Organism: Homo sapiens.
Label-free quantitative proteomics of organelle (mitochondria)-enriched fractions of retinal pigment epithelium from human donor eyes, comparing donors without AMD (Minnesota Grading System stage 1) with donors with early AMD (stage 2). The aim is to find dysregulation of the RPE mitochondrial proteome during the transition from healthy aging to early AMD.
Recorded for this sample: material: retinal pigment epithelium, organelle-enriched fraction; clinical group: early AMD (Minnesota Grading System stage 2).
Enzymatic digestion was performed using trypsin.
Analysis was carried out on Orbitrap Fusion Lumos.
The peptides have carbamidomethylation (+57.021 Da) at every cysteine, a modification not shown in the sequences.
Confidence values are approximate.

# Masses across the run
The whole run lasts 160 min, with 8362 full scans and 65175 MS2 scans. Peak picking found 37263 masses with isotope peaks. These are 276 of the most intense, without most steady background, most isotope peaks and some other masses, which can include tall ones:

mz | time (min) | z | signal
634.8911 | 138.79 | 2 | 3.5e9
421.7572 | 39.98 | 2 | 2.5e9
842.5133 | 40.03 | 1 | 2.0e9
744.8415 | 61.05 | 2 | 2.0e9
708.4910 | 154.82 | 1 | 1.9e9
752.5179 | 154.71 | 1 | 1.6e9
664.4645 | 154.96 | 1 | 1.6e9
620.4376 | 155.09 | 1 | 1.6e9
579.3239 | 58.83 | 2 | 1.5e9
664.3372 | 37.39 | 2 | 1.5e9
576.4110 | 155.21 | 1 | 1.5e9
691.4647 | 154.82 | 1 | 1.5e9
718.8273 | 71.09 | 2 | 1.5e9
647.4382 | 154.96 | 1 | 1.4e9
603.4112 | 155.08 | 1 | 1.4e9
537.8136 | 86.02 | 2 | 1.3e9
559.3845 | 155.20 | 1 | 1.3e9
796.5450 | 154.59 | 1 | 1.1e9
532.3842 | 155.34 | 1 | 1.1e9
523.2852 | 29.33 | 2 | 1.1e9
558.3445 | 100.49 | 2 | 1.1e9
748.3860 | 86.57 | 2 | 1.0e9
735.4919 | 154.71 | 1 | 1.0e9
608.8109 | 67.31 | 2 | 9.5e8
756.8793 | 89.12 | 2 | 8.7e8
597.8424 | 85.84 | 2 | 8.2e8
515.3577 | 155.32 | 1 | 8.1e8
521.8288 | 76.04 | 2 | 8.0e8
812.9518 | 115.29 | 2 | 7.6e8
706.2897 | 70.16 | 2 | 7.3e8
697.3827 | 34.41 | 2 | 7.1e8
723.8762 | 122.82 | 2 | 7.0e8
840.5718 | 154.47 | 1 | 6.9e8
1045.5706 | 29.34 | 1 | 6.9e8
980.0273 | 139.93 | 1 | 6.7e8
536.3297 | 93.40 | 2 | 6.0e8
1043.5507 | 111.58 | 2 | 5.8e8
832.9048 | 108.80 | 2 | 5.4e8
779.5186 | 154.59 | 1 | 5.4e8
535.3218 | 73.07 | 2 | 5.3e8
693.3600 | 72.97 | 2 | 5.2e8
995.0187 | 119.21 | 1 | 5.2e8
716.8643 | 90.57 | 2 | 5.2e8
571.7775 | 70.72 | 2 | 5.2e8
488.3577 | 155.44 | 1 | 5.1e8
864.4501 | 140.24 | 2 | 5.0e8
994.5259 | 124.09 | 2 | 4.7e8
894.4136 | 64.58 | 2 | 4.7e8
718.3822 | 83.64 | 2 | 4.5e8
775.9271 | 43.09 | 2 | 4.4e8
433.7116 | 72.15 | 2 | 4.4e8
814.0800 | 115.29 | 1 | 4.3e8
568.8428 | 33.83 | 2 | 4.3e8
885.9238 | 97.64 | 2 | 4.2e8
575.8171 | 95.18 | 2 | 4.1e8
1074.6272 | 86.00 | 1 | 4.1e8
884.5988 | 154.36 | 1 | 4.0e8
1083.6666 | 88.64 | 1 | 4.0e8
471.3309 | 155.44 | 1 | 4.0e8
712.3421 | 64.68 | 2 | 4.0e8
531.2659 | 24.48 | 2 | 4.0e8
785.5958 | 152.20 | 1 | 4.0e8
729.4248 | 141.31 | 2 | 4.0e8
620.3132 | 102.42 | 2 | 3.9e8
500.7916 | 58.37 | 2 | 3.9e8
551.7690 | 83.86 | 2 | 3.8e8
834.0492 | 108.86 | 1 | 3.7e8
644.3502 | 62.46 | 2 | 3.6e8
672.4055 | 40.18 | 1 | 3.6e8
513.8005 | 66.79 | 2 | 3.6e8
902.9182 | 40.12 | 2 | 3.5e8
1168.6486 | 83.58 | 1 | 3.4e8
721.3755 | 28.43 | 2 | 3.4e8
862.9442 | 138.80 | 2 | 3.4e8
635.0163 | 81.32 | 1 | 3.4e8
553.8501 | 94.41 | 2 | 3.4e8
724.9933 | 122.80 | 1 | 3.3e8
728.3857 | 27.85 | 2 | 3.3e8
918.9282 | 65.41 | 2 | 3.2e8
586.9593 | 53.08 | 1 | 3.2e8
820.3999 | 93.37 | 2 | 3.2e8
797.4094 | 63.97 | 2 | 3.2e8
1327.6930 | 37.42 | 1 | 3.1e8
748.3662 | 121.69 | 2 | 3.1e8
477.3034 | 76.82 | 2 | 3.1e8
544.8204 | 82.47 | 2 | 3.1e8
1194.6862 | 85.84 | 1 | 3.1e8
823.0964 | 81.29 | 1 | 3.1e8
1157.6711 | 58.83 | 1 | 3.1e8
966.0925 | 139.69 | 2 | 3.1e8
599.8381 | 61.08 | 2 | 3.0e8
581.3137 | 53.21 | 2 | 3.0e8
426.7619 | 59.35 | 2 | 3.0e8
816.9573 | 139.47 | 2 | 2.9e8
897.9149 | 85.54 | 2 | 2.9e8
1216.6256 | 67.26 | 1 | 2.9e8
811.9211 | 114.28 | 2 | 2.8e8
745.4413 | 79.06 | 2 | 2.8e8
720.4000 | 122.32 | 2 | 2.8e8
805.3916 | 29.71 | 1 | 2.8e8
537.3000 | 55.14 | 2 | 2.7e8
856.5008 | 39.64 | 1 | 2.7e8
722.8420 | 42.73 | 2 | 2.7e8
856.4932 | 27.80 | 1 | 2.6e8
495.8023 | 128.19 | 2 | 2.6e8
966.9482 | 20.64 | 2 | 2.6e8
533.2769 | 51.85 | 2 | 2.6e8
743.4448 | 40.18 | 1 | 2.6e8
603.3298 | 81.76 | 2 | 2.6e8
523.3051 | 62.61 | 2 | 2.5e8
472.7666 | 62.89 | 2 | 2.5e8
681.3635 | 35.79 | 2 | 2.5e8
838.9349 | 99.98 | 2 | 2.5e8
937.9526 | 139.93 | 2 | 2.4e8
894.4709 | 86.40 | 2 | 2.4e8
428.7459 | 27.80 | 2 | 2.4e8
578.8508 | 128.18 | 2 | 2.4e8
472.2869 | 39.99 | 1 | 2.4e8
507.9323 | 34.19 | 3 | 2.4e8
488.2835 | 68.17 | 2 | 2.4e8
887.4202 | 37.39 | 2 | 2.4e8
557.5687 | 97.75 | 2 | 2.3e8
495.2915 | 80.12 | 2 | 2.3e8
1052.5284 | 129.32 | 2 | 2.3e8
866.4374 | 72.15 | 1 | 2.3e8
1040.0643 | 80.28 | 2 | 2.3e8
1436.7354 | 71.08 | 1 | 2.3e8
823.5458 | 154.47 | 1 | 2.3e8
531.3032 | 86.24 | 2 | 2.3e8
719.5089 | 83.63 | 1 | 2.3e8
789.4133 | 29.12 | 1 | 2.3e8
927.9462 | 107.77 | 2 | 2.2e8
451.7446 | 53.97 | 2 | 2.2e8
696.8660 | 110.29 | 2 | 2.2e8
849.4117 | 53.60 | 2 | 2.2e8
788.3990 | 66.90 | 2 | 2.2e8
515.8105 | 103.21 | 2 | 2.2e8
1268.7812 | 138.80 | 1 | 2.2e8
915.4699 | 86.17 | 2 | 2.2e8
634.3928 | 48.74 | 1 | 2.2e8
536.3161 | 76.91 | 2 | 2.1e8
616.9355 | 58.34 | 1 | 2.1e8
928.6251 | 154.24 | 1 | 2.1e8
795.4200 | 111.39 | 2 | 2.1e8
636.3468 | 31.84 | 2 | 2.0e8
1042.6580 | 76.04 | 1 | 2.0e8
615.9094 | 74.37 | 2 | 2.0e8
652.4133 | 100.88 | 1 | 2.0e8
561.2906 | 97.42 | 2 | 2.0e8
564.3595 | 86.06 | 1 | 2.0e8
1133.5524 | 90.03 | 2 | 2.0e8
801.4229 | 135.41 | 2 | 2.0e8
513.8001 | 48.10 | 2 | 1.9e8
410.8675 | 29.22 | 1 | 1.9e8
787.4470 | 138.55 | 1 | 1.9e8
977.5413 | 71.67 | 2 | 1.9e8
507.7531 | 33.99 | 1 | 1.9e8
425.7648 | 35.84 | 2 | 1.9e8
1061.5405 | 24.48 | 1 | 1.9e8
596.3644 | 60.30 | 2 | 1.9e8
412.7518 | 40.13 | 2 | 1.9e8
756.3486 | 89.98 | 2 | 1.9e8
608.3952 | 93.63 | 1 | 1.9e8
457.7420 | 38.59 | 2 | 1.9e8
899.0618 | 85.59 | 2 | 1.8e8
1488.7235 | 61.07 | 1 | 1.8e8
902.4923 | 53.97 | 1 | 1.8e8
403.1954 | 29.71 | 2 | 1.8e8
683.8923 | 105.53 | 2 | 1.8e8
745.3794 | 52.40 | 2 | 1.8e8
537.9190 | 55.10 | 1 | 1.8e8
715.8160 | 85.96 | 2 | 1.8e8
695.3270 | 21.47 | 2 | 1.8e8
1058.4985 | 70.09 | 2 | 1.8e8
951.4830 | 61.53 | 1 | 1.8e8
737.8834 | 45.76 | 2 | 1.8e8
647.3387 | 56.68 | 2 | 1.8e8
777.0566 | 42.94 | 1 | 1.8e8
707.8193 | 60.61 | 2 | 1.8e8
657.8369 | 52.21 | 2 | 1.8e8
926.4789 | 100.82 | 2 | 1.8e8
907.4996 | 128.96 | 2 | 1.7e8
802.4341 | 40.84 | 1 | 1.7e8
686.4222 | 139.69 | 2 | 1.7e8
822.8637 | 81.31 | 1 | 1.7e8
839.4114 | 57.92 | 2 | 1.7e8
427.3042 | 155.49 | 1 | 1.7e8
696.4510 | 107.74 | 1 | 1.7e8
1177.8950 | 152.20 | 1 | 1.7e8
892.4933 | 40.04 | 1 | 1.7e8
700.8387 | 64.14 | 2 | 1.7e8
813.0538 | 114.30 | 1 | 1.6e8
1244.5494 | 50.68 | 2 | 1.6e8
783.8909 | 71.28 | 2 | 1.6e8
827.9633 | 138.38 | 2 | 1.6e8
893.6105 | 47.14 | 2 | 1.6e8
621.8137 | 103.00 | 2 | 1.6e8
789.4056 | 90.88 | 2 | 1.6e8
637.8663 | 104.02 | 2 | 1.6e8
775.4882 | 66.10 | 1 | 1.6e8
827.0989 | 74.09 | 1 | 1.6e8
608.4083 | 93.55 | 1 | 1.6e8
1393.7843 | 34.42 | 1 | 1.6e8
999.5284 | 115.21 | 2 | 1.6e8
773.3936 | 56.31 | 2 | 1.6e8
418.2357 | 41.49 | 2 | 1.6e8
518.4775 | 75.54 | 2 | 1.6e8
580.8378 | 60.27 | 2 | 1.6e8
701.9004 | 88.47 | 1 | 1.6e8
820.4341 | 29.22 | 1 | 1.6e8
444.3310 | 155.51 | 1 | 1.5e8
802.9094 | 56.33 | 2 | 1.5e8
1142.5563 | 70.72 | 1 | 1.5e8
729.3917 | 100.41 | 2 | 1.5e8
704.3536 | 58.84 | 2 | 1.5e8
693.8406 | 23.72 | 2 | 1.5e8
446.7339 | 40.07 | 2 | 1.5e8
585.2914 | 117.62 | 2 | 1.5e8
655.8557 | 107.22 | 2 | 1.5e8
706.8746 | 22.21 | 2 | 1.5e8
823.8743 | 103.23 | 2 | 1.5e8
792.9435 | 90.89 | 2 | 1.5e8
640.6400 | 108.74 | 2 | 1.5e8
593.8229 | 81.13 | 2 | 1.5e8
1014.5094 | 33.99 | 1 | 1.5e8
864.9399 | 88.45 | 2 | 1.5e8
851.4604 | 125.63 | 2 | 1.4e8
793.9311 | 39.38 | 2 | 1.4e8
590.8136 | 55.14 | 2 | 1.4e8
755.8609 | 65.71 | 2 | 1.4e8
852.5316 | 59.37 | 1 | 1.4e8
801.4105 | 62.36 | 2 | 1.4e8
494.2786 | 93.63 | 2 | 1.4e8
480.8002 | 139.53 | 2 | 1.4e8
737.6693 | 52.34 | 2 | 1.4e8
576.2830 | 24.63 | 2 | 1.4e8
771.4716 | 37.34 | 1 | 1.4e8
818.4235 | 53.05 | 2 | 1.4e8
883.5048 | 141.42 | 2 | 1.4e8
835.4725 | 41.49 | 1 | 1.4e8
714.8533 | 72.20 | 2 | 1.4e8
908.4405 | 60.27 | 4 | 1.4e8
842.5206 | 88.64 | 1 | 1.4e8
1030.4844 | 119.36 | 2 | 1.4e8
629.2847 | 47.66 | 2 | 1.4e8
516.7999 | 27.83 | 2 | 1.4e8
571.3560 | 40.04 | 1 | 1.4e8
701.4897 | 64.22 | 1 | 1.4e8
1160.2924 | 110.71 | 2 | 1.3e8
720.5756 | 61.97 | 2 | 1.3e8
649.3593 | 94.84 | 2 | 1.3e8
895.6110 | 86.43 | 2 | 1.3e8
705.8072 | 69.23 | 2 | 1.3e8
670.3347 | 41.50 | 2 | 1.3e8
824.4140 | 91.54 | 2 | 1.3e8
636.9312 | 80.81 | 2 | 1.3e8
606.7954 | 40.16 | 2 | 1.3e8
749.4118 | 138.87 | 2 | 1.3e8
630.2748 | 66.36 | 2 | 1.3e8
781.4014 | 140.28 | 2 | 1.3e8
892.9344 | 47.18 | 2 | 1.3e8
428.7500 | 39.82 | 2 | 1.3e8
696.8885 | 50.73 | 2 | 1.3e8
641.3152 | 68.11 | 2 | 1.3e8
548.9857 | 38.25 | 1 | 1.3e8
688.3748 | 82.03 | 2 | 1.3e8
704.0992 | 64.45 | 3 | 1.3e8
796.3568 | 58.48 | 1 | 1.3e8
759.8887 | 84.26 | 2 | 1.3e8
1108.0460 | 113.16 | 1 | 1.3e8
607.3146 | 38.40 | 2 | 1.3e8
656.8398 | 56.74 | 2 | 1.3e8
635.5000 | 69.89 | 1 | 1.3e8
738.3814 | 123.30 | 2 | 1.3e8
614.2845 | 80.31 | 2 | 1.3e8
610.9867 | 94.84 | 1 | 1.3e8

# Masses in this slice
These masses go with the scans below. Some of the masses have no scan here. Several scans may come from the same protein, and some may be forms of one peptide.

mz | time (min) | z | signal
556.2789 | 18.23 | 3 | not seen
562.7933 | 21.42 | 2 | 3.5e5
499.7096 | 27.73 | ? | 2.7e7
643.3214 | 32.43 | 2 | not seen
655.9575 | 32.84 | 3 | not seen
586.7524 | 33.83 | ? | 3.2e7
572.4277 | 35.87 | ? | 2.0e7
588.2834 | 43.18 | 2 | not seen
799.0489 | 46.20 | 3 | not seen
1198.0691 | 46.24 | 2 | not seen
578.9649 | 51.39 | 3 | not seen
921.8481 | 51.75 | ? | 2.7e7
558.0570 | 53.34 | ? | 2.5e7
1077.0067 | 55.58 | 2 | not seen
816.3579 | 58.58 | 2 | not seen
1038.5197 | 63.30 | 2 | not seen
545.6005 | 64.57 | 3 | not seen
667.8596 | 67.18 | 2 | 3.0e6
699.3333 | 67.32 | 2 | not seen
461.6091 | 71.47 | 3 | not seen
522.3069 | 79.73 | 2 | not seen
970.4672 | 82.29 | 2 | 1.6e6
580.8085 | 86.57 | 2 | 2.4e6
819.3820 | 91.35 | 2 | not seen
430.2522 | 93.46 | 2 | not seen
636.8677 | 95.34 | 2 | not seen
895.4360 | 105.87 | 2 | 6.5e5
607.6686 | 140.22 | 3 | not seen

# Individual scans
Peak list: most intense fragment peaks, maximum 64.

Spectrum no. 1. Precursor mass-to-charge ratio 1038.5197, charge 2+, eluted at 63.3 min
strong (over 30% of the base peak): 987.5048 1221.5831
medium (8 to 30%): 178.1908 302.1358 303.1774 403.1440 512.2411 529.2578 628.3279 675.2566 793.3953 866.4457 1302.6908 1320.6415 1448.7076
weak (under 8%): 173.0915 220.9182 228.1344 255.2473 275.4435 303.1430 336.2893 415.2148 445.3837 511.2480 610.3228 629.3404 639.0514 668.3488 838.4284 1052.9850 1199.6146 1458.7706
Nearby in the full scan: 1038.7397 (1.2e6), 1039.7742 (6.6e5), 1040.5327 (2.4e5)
Proposed peptide: TAELNVQVPEEPTHLDQR
Probability: 99%
Fragment annotation: 303.18 -> y(2), 668.35 -> y(5), 866.45 -> y(7), 1221.58 -> y(10), 1320.64 -> y(11), 1448.71 -> y(12), 173.09 -> b(2), 302.14 -> b(3), 415.21 -> b(4), 529.26 -> b(5), 628.33 -> b(6), 511.25 -> b(5)-H2O, 512.24 -> b(5)-NH3, 610.32 -> b(6)-H2O, 838.43 -> b(8)-NH3, 228.13 -> int. LN

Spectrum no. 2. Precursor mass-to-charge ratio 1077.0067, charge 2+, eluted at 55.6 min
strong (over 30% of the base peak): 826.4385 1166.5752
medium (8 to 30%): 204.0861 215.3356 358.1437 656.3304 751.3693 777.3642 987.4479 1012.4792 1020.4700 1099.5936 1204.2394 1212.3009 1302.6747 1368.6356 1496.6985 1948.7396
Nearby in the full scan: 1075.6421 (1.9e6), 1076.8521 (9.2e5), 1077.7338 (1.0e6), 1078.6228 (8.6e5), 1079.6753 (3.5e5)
Proposed peptide: IPMESVQSDPQN[+0.9840]GIHCIAR
Probability: 90%
Fragment annotation: 656.33 -> y(5), 826.44 -> y(7), 1166.58 -> y(10), 1368.64 -> y(12), 1496.70 -> y(13), 1020.47 -> y(18)^2+, 987.45 -> b(9), 358.14 -> int. PME

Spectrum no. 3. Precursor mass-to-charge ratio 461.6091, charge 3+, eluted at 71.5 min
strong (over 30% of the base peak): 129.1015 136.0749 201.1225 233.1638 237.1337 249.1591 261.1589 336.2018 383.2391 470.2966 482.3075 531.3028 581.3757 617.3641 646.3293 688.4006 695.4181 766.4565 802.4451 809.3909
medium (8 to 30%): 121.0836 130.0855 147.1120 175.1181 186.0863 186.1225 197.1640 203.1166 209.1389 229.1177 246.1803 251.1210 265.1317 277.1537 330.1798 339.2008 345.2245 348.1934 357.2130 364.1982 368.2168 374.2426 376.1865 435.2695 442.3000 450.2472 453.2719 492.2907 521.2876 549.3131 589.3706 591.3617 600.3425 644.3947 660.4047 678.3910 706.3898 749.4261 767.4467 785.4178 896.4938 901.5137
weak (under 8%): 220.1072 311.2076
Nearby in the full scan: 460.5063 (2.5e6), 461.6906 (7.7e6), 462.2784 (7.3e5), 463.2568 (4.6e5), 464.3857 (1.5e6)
Proposed peptide: KLDLFANVVHVK
Probability: 99%
Fragment annotation: 147.11 -> y(1), 246.18 -> y(2), 383.24 -> y(3), 482.31 -> y(4), 581.38 -> y(5), 695.42 -> y(6), 766.46 -> y(7), 357.21 -> b(3), 470.30 -> b(4), 617.36 -> b(5), 688.40 -> b(6), 802.45 -> b(7), 901.51 -> b(8), 129.10 -> y(1)-H2O, 130.09 -> y(1)-NH3, 678.39 -> y(6)-NH3, 749.43 -> y(7)-NH3, 896.49 -> y(8)-NH3, 339.20 -> b(3)-H2O, 453.27 -> b(4)-NH3, 600.34 -> b(5)-NH3, 785.42 -> b(7)-NH3, 442.30 -> a(4), 589.37 -> a(5), 660.40 -> a(6), 186.09 -> int. AN, 201.12 -> int. LD-CO, 209.14 -> int. VH-CO, 229.12 -> int. LD, 233.16 -> int. LF-CO, 237.13 -> int. VH, 261.16 -> int. LF, 336.20 -> int. VVH, 376.19 -> int. DLF, 435.27 -> int. VVHV, 450.25 -> int. NVVH

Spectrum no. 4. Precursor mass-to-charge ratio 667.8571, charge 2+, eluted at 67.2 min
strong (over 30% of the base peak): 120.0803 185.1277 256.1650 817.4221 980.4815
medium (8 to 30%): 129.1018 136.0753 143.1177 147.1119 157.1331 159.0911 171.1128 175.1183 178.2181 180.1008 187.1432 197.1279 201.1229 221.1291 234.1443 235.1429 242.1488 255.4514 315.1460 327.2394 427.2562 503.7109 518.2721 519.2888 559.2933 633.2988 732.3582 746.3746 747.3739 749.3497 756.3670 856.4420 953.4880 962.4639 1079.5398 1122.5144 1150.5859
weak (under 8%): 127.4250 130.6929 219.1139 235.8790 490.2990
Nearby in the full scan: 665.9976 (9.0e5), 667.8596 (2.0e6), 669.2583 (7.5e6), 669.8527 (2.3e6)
Proposed peptide: LAAVYALDHFSK
Probability: 99%
Fragment annotation: 147.11 -> y(1), 234.14 -> y(2), 518.27 -> y(4), 633.30 -> y(5), 746.37 -> y(6), 817.42 -> y(7), 980.48 -> y(8), 1079.54 -> y(9), 1150.59 -> y(10), 185.13 -> b(2), 256.17 -> b(3), 129.10 -> y(1)-H2O, 962.46 -> y(8)-H2O, 157.13 -> a(2), 143.12 -> int. AV-CO, 171.11 -> int. AV, 242.15 -> int. AAV, 120.08 -> immonium F, 136.08 -> immonium Y

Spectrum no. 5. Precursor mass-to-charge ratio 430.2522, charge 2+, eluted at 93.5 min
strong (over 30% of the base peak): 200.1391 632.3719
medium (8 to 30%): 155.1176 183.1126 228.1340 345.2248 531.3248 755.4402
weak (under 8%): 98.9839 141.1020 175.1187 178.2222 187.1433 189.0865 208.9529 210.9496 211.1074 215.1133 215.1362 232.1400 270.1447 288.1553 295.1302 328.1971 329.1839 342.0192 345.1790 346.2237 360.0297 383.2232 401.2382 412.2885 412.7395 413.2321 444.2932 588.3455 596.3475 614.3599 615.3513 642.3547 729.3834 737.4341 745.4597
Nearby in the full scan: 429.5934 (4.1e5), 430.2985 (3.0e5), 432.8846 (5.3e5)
Proposed peptide: NLDLTKR
Probability: 50%
Other candidates: NISKEIR, probability 10%
Different peptides fit this precursor.
Fragment annotation, taking the likeliest candidate: 175.12 -> y(1), 632.37 -> y(5), 745.46 -> y(6), 228.13 -> b(2), 614.36 -> y(5)-H2O, 615.35 -> y(5)-NH3, 211.11 -> b(2)-NH3, 200.14 -> a(2)

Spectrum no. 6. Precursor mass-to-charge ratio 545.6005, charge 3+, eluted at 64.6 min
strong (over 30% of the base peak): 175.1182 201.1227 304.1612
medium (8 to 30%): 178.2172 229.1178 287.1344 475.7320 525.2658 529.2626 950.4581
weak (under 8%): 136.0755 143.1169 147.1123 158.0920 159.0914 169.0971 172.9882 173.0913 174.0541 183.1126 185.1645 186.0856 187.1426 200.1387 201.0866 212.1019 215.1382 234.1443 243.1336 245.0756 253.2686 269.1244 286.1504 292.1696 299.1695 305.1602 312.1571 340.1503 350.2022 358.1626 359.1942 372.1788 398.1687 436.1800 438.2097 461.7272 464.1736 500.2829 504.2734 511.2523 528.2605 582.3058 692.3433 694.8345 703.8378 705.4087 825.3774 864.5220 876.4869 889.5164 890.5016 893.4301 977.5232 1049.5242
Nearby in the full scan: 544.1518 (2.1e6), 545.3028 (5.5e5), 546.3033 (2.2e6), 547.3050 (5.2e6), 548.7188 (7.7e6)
Proposed peptide: DLEDIVGGGEYKPDK
Probability: 99%
Fragment annotation: 147.11 -> y(1), 359.19 -> y(3), 893.43 -> y(8), 950.46 -> y(9), 475.73 -> y(9)^2+, 1049.52 -> y(10), 525.27 -> y(10)^2+, 703.84 -> y(13)^2+, 229.12 -> b(2), 358.16 -> b(3), 438.21 -> y(8)-H2O^2+, 694.83 -> y(13)-H2O^2+, 340.15 -> b(3)-H2O, 201.12 -> a(2), 136.08 -> immonium Y

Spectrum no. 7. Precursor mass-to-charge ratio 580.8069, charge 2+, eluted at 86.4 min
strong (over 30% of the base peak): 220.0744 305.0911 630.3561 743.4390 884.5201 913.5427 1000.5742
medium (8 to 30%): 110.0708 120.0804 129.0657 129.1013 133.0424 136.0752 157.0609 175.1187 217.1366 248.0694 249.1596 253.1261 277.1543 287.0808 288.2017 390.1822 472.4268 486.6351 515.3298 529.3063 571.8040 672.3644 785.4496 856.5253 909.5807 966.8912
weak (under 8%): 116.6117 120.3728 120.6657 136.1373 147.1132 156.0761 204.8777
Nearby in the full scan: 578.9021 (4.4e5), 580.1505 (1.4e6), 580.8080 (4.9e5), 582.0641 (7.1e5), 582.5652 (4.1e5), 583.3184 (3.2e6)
Proposed peptide: CSGLIDNLIR
Probability: 99%
Fragment annotation: 175.12 -> y(1), 288.20 -> y(2), 515.33 -> y(4), 630.36 -> y(5), 743.44 -> y(6), 856.53 -> y(7), 913.54 -> y(8), 1000.57 -> y(9), 248.07 -> b(2), 305.09 -> b(3), 287.08 -> b(3)-H2O, 133.04 -> a(1), 220.07 -> a(2), 571.80 -> precursor-H2O^2+

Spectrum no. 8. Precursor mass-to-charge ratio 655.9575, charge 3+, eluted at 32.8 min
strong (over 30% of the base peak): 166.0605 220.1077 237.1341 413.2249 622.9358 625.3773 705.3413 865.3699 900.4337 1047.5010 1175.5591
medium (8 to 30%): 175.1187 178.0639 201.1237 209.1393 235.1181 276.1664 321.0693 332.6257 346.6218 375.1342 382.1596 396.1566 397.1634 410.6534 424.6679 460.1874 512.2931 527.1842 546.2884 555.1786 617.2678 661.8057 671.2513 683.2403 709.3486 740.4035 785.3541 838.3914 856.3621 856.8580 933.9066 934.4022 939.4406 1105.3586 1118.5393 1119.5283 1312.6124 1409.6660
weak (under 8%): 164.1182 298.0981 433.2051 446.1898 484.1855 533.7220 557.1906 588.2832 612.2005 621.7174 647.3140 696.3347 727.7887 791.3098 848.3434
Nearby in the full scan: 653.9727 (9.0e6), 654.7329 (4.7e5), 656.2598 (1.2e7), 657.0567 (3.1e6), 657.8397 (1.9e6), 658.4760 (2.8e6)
Proposed peptide: VHCCPHGAFCDLVHTR
Probability: 99%
Fragment annotation: 175.12 -> y(1), 276.17 -> y(2), 413.22 -> y(3), 512.29 -> y(4), 625.38 -> y(5), 740.40 -> y(6), 900.43 -> y(7), 1047.50 -> y(8), 1118.54 -> y(9), 1175.56 -> y(10), 588.28 -> y(10)^2+, 1312.61 -> y(11), 1409.67 -> y(12), 705.34 -> y(12)^2+, 785.35 -> y(13)^2+, 865.37 -> y(14)^2+, 933.91 -> y(15)^2+, 622.94 -> y(15)^3+, 237.13 -> b(2), 397.16 -> b(3), 557.19 -> b(4), 791.31 -> b(6), 396.16 -> b(6)^2+, 424.67 -> b(7)^2+, 460.19 -> b(8)^2+, 533.72 -> b(9)^2+, 671.25 -> b(11)^2+, 727.79 -> b(12)^2+, 696.33 -> y(12)-H2O^2+, 856.36 -> y(14)-H2O^2+, 856.86 -> y(14)-NH3^2+, 209.14 -> a(2), 235.12 -> int. PH, 298.10 -> int. HC, 321.07 -> int. CC, 555.18 -> int. HCCP, 934.40 -> y(15)^2+ isotope
Probably mixed in: EDQTEYLEER [z=2] - 433.21 -> y(3), 546.29 -> y(4), 709.35 -> y(5), 838.39 -> y(6), 939.44 -> y(7)

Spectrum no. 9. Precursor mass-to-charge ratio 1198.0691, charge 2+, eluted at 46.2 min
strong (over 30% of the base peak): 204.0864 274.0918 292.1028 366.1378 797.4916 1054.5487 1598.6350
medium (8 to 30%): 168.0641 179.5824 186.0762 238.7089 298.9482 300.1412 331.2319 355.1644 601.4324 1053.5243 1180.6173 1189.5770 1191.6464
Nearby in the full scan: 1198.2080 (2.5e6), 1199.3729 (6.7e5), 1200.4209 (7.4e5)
Proposed peptide: SDSPAADSDASSLHEQPQQIAIK
Probability: 60%
Fragment annotation: 331.23 -> y(3), 797.49 -> y(7), 1191.65 -> y(10), 1053.52 -> y(20)^2+, 1598.64 -> b(16), 1189.58 -> precursor-NH3^2+

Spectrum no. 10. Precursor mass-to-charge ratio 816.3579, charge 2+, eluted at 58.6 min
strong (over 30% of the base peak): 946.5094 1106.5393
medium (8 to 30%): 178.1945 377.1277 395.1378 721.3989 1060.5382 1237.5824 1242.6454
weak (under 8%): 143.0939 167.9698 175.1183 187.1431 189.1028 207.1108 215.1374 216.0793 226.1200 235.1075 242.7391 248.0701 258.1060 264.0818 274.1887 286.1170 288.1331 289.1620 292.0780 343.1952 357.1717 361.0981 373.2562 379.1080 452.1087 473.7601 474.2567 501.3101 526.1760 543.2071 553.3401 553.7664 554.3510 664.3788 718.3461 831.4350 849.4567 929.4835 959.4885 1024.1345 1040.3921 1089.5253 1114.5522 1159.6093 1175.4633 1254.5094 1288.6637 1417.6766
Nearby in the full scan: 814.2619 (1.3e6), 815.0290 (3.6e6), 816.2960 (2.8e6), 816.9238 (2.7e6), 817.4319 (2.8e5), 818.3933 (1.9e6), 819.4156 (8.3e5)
Proposed peptide: FSCMCPQGYQVVR
Probability: 99%
Fragment annotation: 175.12 -> y(1), 274.19 -> y(2), 373.26 -> y(3), 501.31 -> y(4), 664.38 -> y(5), 721.40 -> y(6), 849.46 -> y(7), 946.51 -> y(8), 473.76 -> y(8)^2+, 1106.54 -> y(9), 553.77 -> y(9)^2+, 1237.58 -> y(10), 235.11 -> b(2), 395.14 -> b(3), 526.18 -> b(4), 929.48 -> y(8)-NH3, 1089.53 -> y(9)-NH3, 377.13 -> b(3)-H2O, 207.11 -> a(2), 226.12 -> int. PQ, 248.07 -> int. SC, 264.08 -> int. CM-CO, 292.08 -> int. CM, 361.10 -> int. SCM-H2O, 379.11 -> int. SCM, 452.11 -> int. CMC

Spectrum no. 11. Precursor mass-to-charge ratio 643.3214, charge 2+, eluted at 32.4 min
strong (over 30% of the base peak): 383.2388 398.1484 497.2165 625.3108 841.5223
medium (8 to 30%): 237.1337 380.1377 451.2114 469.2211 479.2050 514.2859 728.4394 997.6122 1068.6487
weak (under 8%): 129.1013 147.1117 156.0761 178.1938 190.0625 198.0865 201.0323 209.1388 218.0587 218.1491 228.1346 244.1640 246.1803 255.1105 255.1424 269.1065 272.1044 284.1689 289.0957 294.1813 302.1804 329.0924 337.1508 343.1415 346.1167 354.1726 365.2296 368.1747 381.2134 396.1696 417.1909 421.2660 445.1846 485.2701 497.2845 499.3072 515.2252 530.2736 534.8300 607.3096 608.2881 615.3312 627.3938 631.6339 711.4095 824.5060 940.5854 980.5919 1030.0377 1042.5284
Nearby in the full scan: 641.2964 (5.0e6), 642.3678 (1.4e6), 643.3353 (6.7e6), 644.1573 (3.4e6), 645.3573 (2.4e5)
Proposed peptide: KCKPEEMHVK
Probability: 90%
Fragment annotation: 147.11 -> y(1), 246.18 -> y(2), 383.24 -> y(3), 514.29 -> b(4), 129.10 -> y(1)-H2O, 365.23 -> y(3)-H2O, 272.10 -> b(2)-NH3, 625.31 -> b(5)-H2O

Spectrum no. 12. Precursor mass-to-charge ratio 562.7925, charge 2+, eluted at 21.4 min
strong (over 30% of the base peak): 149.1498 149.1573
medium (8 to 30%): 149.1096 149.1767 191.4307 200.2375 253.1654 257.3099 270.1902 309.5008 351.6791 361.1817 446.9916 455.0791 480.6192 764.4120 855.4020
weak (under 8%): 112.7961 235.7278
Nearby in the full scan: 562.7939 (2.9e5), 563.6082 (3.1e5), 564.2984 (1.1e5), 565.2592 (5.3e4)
Proposed peptide: IRPQPGDGER
Probability: 50%
Fragment annotation: 361.18 -> y(3), 855.40 -> y(8), 270.19 -> b(2), 764.41 -> b(7), 253.17 -> b(2)-NH3

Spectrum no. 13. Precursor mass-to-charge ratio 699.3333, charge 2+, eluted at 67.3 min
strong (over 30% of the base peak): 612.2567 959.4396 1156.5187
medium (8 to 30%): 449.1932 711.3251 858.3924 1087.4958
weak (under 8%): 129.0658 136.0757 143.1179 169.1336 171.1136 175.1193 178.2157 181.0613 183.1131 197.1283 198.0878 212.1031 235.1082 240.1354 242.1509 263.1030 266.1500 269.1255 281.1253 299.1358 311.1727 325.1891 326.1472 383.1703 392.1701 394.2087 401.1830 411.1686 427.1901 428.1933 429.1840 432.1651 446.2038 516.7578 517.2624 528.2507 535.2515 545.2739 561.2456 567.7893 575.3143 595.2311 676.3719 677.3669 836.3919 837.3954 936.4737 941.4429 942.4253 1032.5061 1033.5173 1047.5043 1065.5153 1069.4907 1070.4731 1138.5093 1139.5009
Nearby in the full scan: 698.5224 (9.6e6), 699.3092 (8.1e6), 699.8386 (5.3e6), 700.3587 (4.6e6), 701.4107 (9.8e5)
Proposed peptide: AVAS[-18.0106]QPDSVDAAER
Probability: 40%
Fragment annotation: 175.12 -> y(1), 959.44 -> y(9), 1087.50 -> y(10), 1156.52 -> y(11), 171.11 -> b(2), 242.15 -> b(3), 311.17 -> b(4), 837.40 -> b(9), 941.44 -> y(9)-H2O, 942.43 -> y(9)-NH3, 1069.49 -> y(10)-H2O, 1070.47 -> y(10)-NH3, 535.25 -> y(10)-H2O^2+, 1138.51 -> y(11)-H2O, 1139.50 -> y(11)-NH3, 143.12 -> a(2), 198.09 -> int. S[-18.0106]Q, 240.14 -> int. VAS[-18.0106], 269.13 -> int. AS[-18.0106]Q

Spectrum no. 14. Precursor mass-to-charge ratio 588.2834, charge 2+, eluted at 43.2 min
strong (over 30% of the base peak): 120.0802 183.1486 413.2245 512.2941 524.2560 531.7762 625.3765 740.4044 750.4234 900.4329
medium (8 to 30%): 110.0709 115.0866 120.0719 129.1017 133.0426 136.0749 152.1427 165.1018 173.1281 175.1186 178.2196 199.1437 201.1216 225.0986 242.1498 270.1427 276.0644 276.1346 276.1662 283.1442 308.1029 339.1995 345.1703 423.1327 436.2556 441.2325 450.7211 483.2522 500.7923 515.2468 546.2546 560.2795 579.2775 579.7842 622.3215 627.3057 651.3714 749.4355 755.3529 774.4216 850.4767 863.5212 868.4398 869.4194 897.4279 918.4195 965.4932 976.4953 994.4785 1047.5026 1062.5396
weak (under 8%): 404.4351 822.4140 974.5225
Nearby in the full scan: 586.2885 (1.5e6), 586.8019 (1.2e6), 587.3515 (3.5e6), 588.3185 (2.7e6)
Against scan 8, this peptide measures about 790.30 Da lighter. Recurring here: scan 8's y(1), y(2), y(3), y(4), y(5), y(6), y(7) and y(8).
Proposed peptide: GAFCDLVHTR
Probability: 99%
Fragment annotation: 175.12 -> y(1), 276.17 -> y(2), 413.22 -> y(3), 512.29 -> y(4), 625.38 -> y(5), 740.40 -> y(6), 900.43 -> y(7), 450.72 -> y(7)^2+, 1047.50 -> y(8), 524.26 -> y(8)^2+, 276.13 -> b(3), 515.25 -> y(8)-H2O^2+, 579.28 -> precursor-H2O^2+, 276.06 -> int. CD, 423.13 -> int. FCD, 110.07 -> immonium H, 120.08 -> immonium F, 133.04 -> immonium C(cam), 579.78 -> precursor-H2O^2+ isotope

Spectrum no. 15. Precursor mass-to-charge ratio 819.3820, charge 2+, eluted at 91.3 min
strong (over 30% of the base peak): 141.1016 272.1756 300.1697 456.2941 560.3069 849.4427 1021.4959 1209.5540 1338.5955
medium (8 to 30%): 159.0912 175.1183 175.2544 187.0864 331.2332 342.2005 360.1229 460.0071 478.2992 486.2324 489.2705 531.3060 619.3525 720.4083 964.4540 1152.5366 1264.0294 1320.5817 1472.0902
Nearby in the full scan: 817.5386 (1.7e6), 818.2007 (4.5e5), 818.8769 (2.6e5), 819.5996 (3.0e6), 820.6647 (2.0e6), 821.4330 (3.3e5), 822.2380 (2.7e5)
Proposed peptide: LWEGMGDETYPLAR
Probability: 99%
Fragment annotation: 175.12 -> y(1), 456.29 -> y(4), 619.35 -> y(5), 720.41 -> y(6), 849.44 -> y(7), 1021.50 -> y(9), 1152.54 -> y(10), 1209.55 -> y(11), 1338.60 -> y(12), 300.17 -> b(2), 486.23 -> b(4), 1320.58 -> y(12)-H2O, 272.18 -> a(2), 159.09 -> immonium W

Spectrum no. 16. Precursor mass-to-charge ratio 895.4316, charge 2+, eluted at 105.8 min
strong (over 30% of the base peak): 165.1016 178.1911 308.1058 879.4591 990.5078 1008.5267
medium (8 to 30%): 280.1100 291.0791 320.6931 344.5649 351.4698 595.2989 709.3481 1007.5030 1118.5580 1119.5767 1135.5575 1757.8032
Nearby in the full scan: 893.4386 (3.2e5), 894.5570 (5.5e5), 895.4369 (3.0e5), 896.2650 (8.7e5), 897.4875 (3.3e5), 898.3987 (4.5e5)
Proposed peptide: FCFSIQQGLNADYVK
Probability: 90%
Fragment annotation: 595.30 -> y(5), 709.35 -> y(6), 879.46 -> y(8), 1007.50 -> y(9), 1135.56 -> y(10), 308.11 -> b(2), 990.51 -> y(9)-NH3, 1118.56 -> y(10)-NH3, 280.11 -> a(2)

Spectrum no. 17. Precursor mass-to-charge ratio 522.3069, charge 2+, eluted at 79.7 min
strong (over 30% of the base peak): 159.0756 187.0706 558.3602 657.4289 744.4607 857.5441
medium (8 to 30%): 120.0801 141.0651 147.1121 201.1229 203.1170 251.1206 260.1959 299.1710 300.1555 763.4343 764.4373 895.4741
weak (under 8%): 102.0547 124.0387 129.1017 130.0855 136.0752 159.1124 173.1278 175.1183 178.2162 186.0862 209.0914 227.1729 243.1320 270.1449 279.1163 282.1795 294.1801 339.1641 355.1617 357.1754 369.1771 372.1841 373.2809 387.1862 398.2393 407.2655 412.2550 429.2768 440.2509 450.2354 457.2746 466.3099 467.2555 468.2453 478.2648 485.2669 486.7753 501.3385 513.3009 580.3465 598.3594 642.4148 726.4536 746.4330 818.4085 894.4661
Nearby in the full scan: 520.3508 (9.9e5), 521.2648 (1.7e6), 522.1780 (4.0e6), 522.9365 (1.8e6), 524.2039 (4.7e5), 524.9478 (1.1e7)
Proposed peptide: GELSVGQLLK
Probability: 99%
Fragment annotation: 147.11 -> y(1), 260.20 -> y(2), 373.28 -> y(3), 501.34 -> y(4), 558.36 -> y(5), 657.43 -> y(6), 744.46 -> y(7), 857.54 -> y(8), 429.28 -> y(8)^2+, 187.07 -> b(2), 300.16 -> b(3), 387.19 -> b(4), 129.10 -> y(1)-H2O, 130.09 -> y(1)-NH3, 726.45 -> y(7)-H2O, 369.18 -> b(4)-H2O, 468.25 -> b(5)-H2O, 159.08 -> a(2), 513.30 -> precursor-H2O^2+, 173.13 -> int. LS-CO, 186.09 -> int. GQ, 201.12 -> int. LS, 227.17 -> int. LL, 243.13 -> int. EL, 299.17 -> int. GQL, 372.18 -> int. SVGQ, 398.24 -> int. VGQL, 412.26 -> int. GQLL, 102.05 -> immonium E

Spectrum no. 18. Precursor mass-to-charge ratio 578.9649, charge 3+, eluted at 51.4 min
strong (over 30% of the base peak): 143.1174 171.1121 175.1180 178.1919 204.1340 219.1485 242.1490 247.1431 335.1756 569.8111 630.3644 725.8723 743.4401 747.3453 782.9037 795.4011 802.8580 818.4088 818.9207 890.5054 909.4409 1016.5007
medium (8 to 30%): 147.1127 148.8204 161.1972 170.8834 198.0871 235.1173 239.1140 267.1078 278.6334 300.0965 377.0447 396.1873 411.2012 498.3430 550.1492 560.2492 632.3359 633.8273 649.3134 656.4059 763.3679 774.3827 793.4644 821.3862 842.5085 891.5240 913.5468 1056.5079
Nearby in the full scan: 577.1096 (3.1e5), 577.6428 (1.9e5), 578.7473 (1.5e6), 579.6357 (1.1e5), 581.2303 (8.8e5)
Proposed peptide: VANPSHLEAADPVVMGK
Probability: 99%
Fragment annotation: 147.11 -> y(1), 204.13 -> y(2), 335.18 -> y(3), 630.36 -> y(6), 1016.50 -> y(10), 633.83 -> y(12)^2+, 725.87 -> y(14)^2+, 782.90 -> y(15)^2+, 818.41 -> y(16)^2+, 171.11 -> b(2), 774.38 -> y(15)-NH3^2+, 143.12 -> a(2)

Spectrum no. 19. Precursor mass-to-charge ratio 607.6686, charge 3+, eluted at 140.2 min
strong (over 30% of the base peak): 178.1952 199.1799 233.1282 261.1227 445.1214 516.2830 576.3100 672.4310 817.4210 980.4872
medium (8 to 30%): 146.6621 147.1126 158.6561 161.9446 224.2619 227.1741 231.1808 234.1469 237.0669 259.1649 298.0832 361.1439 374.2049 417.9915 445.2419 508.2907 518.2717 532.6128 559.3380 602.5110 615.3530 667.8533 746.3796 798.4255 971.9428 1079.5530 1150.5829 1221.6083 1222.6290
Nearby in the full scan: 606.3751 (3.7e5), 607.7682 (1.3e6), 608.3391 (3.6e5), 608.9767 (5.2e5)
Relative to scan 4, the neutral mass is about 486.28 Da heavier. Shared peaks include that scan's y(1), y(2), y(4), y(6), y(7), y(8), y(9) and y(10).
Proposed peptide: LLPYLAAVYALDHFSK
Probability: 99%
Fragment annotation: 147.11 -> y(1), 234.15 -> y(2), 518.27 -> y(4), 746.38 -> y(6), 817.42 -> y(7), 980.49 -> y(8), 1079.55 -> y(9), 1150.58 -> y(10), 1221.61 -> y(11), 667.85 -> y(12)^2+, 227.17 -> b(2), 199.18 -> a(2), 374.20 -> int. LPY, 445.24 -> int. PYLA, 516.28 -> int. PYLAA, 615.35 -> int. PYLAAV

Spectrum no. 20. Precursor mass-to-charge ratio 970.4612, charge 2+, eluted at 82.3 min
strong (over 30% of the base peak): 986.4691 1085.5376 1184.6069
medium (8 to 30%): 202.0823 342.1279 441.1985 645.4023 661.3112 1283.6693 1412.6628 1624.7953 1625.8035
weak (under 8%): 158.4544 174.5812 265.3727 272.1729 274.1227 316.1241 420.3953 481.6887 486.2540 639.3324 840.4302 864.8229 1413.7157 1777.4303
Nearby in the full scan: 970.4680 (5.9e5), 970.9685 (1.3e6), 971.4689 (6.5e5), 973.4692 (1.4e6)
Proposed peptide: NSNPDEVVVPLDSMGNPR
Probability: 90%
Fragment annotation: 272.17 -> y(2), 661.31 -> y(6), 986.47 -> y(9), 1085.54 -> y(10), 1184.61 -> y(11), 1283.67 -> y(12), 1624.80 -> y(15), 202.08 -> b(2), 316.12 -> b(3), 342.13 -> int. PDE, 441.20 -> int. PDEV, 639.33 -> int. PDEVVV, 1625.80 -> y(15) isotope

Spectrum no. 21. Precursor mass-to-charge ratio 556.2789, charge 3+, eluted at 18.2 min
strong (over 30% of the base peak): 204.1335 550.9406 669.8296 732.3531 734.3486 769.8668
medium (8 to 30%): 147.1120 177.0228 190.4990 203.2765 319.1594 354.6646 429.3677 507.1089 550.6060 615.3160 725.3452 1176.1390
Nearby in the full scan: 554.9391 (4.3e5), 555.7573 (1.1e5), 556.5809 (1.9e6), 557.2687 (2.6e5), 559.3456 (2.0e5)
Proposed peptide: KAEGGGGGGRPGAPAAGDGK
Probability: 90%
Fragment annotation: 147.11 -> y(1), 204.13 -> y(2), 319.16 -> y(3), 615.32 -> y(7), 669.83 -> y(17)^2+, 734.35 -> y(18)^2+, 769.87 -> y(19)^2+, 732.35 -> b(18)^2+, 725.35 -> y(9)-H2O, 550.61 -> precursor-NH3^3+, 550.94 -> precursor-NH3^3+ isotope

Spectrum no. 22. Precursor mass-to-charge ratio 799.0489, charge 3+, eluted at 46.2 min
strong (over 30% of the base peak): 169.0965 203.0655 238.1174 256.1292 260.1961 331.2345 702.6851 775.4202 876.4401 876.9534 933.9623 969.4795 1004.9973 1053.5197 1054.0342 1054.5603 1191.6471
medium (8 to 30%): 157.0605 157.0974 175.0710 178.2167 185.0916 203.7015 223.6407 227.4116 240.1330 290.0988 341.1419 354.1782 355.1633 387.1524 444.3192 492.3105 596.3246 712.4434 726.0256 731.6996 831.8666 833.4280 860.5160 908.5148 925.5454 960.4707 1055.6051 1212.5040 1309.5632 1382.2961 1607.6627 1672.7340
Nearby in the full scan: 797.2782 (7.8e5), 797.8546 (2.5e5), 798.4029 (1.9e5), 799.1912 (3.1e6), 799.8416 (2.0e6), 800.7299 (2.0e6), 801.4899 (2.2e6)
Proposed peptide: SDSPAADSDASSLHEQPQQIAIK
Probability: 99%
Fragment annotation: 260.20 -> y(2), 331.23 -> y(3), 444.32 -> y(4), 925.55 -> y(8), 1191.65 -> y(10), 596.32 -> y(10)^2+, 775.42 -> y(14)^2+, 876.44 -> y(16)^2+, 933.96 -> y(17)^2+, 969.48 -> y(18)^2+, 1005.00 -> y(19)^2+, 1053.52 -> y(20)^2+, 702.69 -> y(20)^3+, 731.70 -> y(21)^3+, 203.07 -> b(2), 290.10 -> b(3), 387.15 -> b(4), 908.51 -> y(8)-NH3, 960.47 -> y(18)-H2O^2+, 175.07 -> a(2), 157.10 -> int. SP-CO, 169.10 -> int. PA, 185.09 -> int. SP, 238.12 -> int. SPA-H2O, 240.13 -> int. PAA, 256.13 -> int. SPA, 354.18 -> int. QPQ, 355.16 -> int. EQP

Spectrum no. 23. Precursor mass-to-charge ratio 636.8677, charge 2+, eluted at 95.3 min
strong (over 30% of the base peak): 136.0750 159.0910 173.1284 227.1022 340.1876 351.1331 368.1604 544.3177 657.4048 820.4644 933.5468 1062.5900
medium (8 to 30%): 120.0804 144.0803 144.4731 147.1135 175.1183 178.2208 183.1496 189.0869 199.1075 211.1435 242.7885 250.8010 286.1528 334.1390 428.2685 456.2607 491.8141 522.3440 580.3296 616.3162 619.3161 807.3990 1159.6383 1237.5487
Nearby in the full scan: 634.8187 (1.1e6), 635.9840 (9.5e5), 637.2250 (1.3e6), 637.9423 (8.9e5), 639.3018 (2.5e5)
Proposed peptide: LPEIYIQLQR
Probability: 99%
Fragment annotation: 175.12 -> y(1), 544.32 -> y(4), 657.40 -> y(5), 820.46 -> y(6), 933.55 -> y(7), 1062.59 -> y(8), 1159.64 -> y(9), 580.33 -> y(9)^2+, 211.14 -> b(2), 340.19 -> b(3), 286.15 -> y(2)-NH3, 183.15 -> a(2), 199.11 -> int. PE-CO, 227.10 -> int. PE, 136.08 -> immonium Y

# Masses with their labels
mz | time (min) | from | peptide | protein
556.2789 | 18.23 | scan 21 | KAEGGGGGGRPGAPAAGDGK | HNRNPU
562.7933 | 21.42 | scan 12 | IRPQPGDGER (uncertain) | ACOT11, if the peptide is right
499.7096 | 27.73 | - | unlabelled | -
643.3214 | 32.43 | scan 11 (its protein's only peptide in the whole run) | KCKPEEMHVK | DEFB126 (rests on one peptide)
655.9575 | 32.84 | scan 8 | VHCCPHGAFCDLVHTR | GRN
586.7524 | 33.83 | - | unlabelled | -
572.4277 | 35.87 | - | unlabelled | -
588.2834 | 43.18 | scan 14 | GAFCDLVHTR | GRN
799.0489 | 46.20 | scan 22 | SDSPAADSDASSLHEQPQQIAIK | MFAP3L
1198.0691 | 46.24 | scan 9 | SDSPAADSDASSLHEQPQQIAIK (uncertain) | MFAP3L, if the peptide is right
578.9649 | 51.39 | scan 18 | VANPSHLEAADPVVMGK | OGDH
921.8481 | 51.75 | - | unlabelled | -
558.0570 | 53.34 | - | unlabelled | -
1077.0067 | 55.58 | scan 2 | IPMESVQSDPQN[+0.9840]GIHCIAR | SLC4A5
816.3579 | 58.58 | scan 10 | FSCMCPQGYQVVR | EFEMP1
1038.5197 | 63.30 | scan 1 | TAELNVQVPEEPTHLDQR | MIA3
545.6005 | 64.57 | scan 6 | DLEDIVGGGEYKPDK | CD99L2
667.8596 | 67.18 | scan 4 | LAAVYALDHFSK | ACOX3
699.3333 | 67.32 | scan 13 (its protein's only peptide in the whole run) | AVAS[-18.0106]QPDSVDAAER (only a guess) | PANK4, if the peptide is right (rests on one peptide)
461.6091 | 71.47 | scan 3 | KLDLFANVVHVK | IDH3B
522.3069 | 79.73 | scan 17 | GELSVGQLLK | ACOT11
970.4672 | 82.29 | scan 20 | NSNPDEVVVPLDSMGNPR | TRPV4
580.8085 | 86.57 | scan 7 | CSGLIDNLIR | NDUFC2 (or a close relative)
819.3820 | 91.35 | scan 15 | LWEGMGDETYPLAR | DGKE
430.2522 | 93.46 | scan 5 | NLDLTKR (only a guess) | -
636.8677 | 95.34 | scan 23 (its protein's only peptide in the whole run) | LPEIYIQLQR | EHD4 (rests on one peptide)
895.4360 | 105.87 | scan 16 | FCFSIQQGLNADYVK | CD99L2
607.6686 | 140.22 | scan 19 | LLPYLAAVYALDHFSK | ACOX3

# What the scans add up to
- Scans 4 and 19: 2 peptides of Peroxisomal acyl-coenzyme A oxidase 3 (ACOX3, O15254). These scans cover residues 356-371 of its 700 residues.
- Scans 6 and 16: 2 peptides of CD99 antigen-like protein 2 (CD99L2, Q8TCZ2). These scans cover residues 149-163 and 213-227 of its 262 residues.
- Scans 8 and 14: 2 peptides of Progranulin (GRN, P28799). These scans cover residues 162-177 of its 593 residues.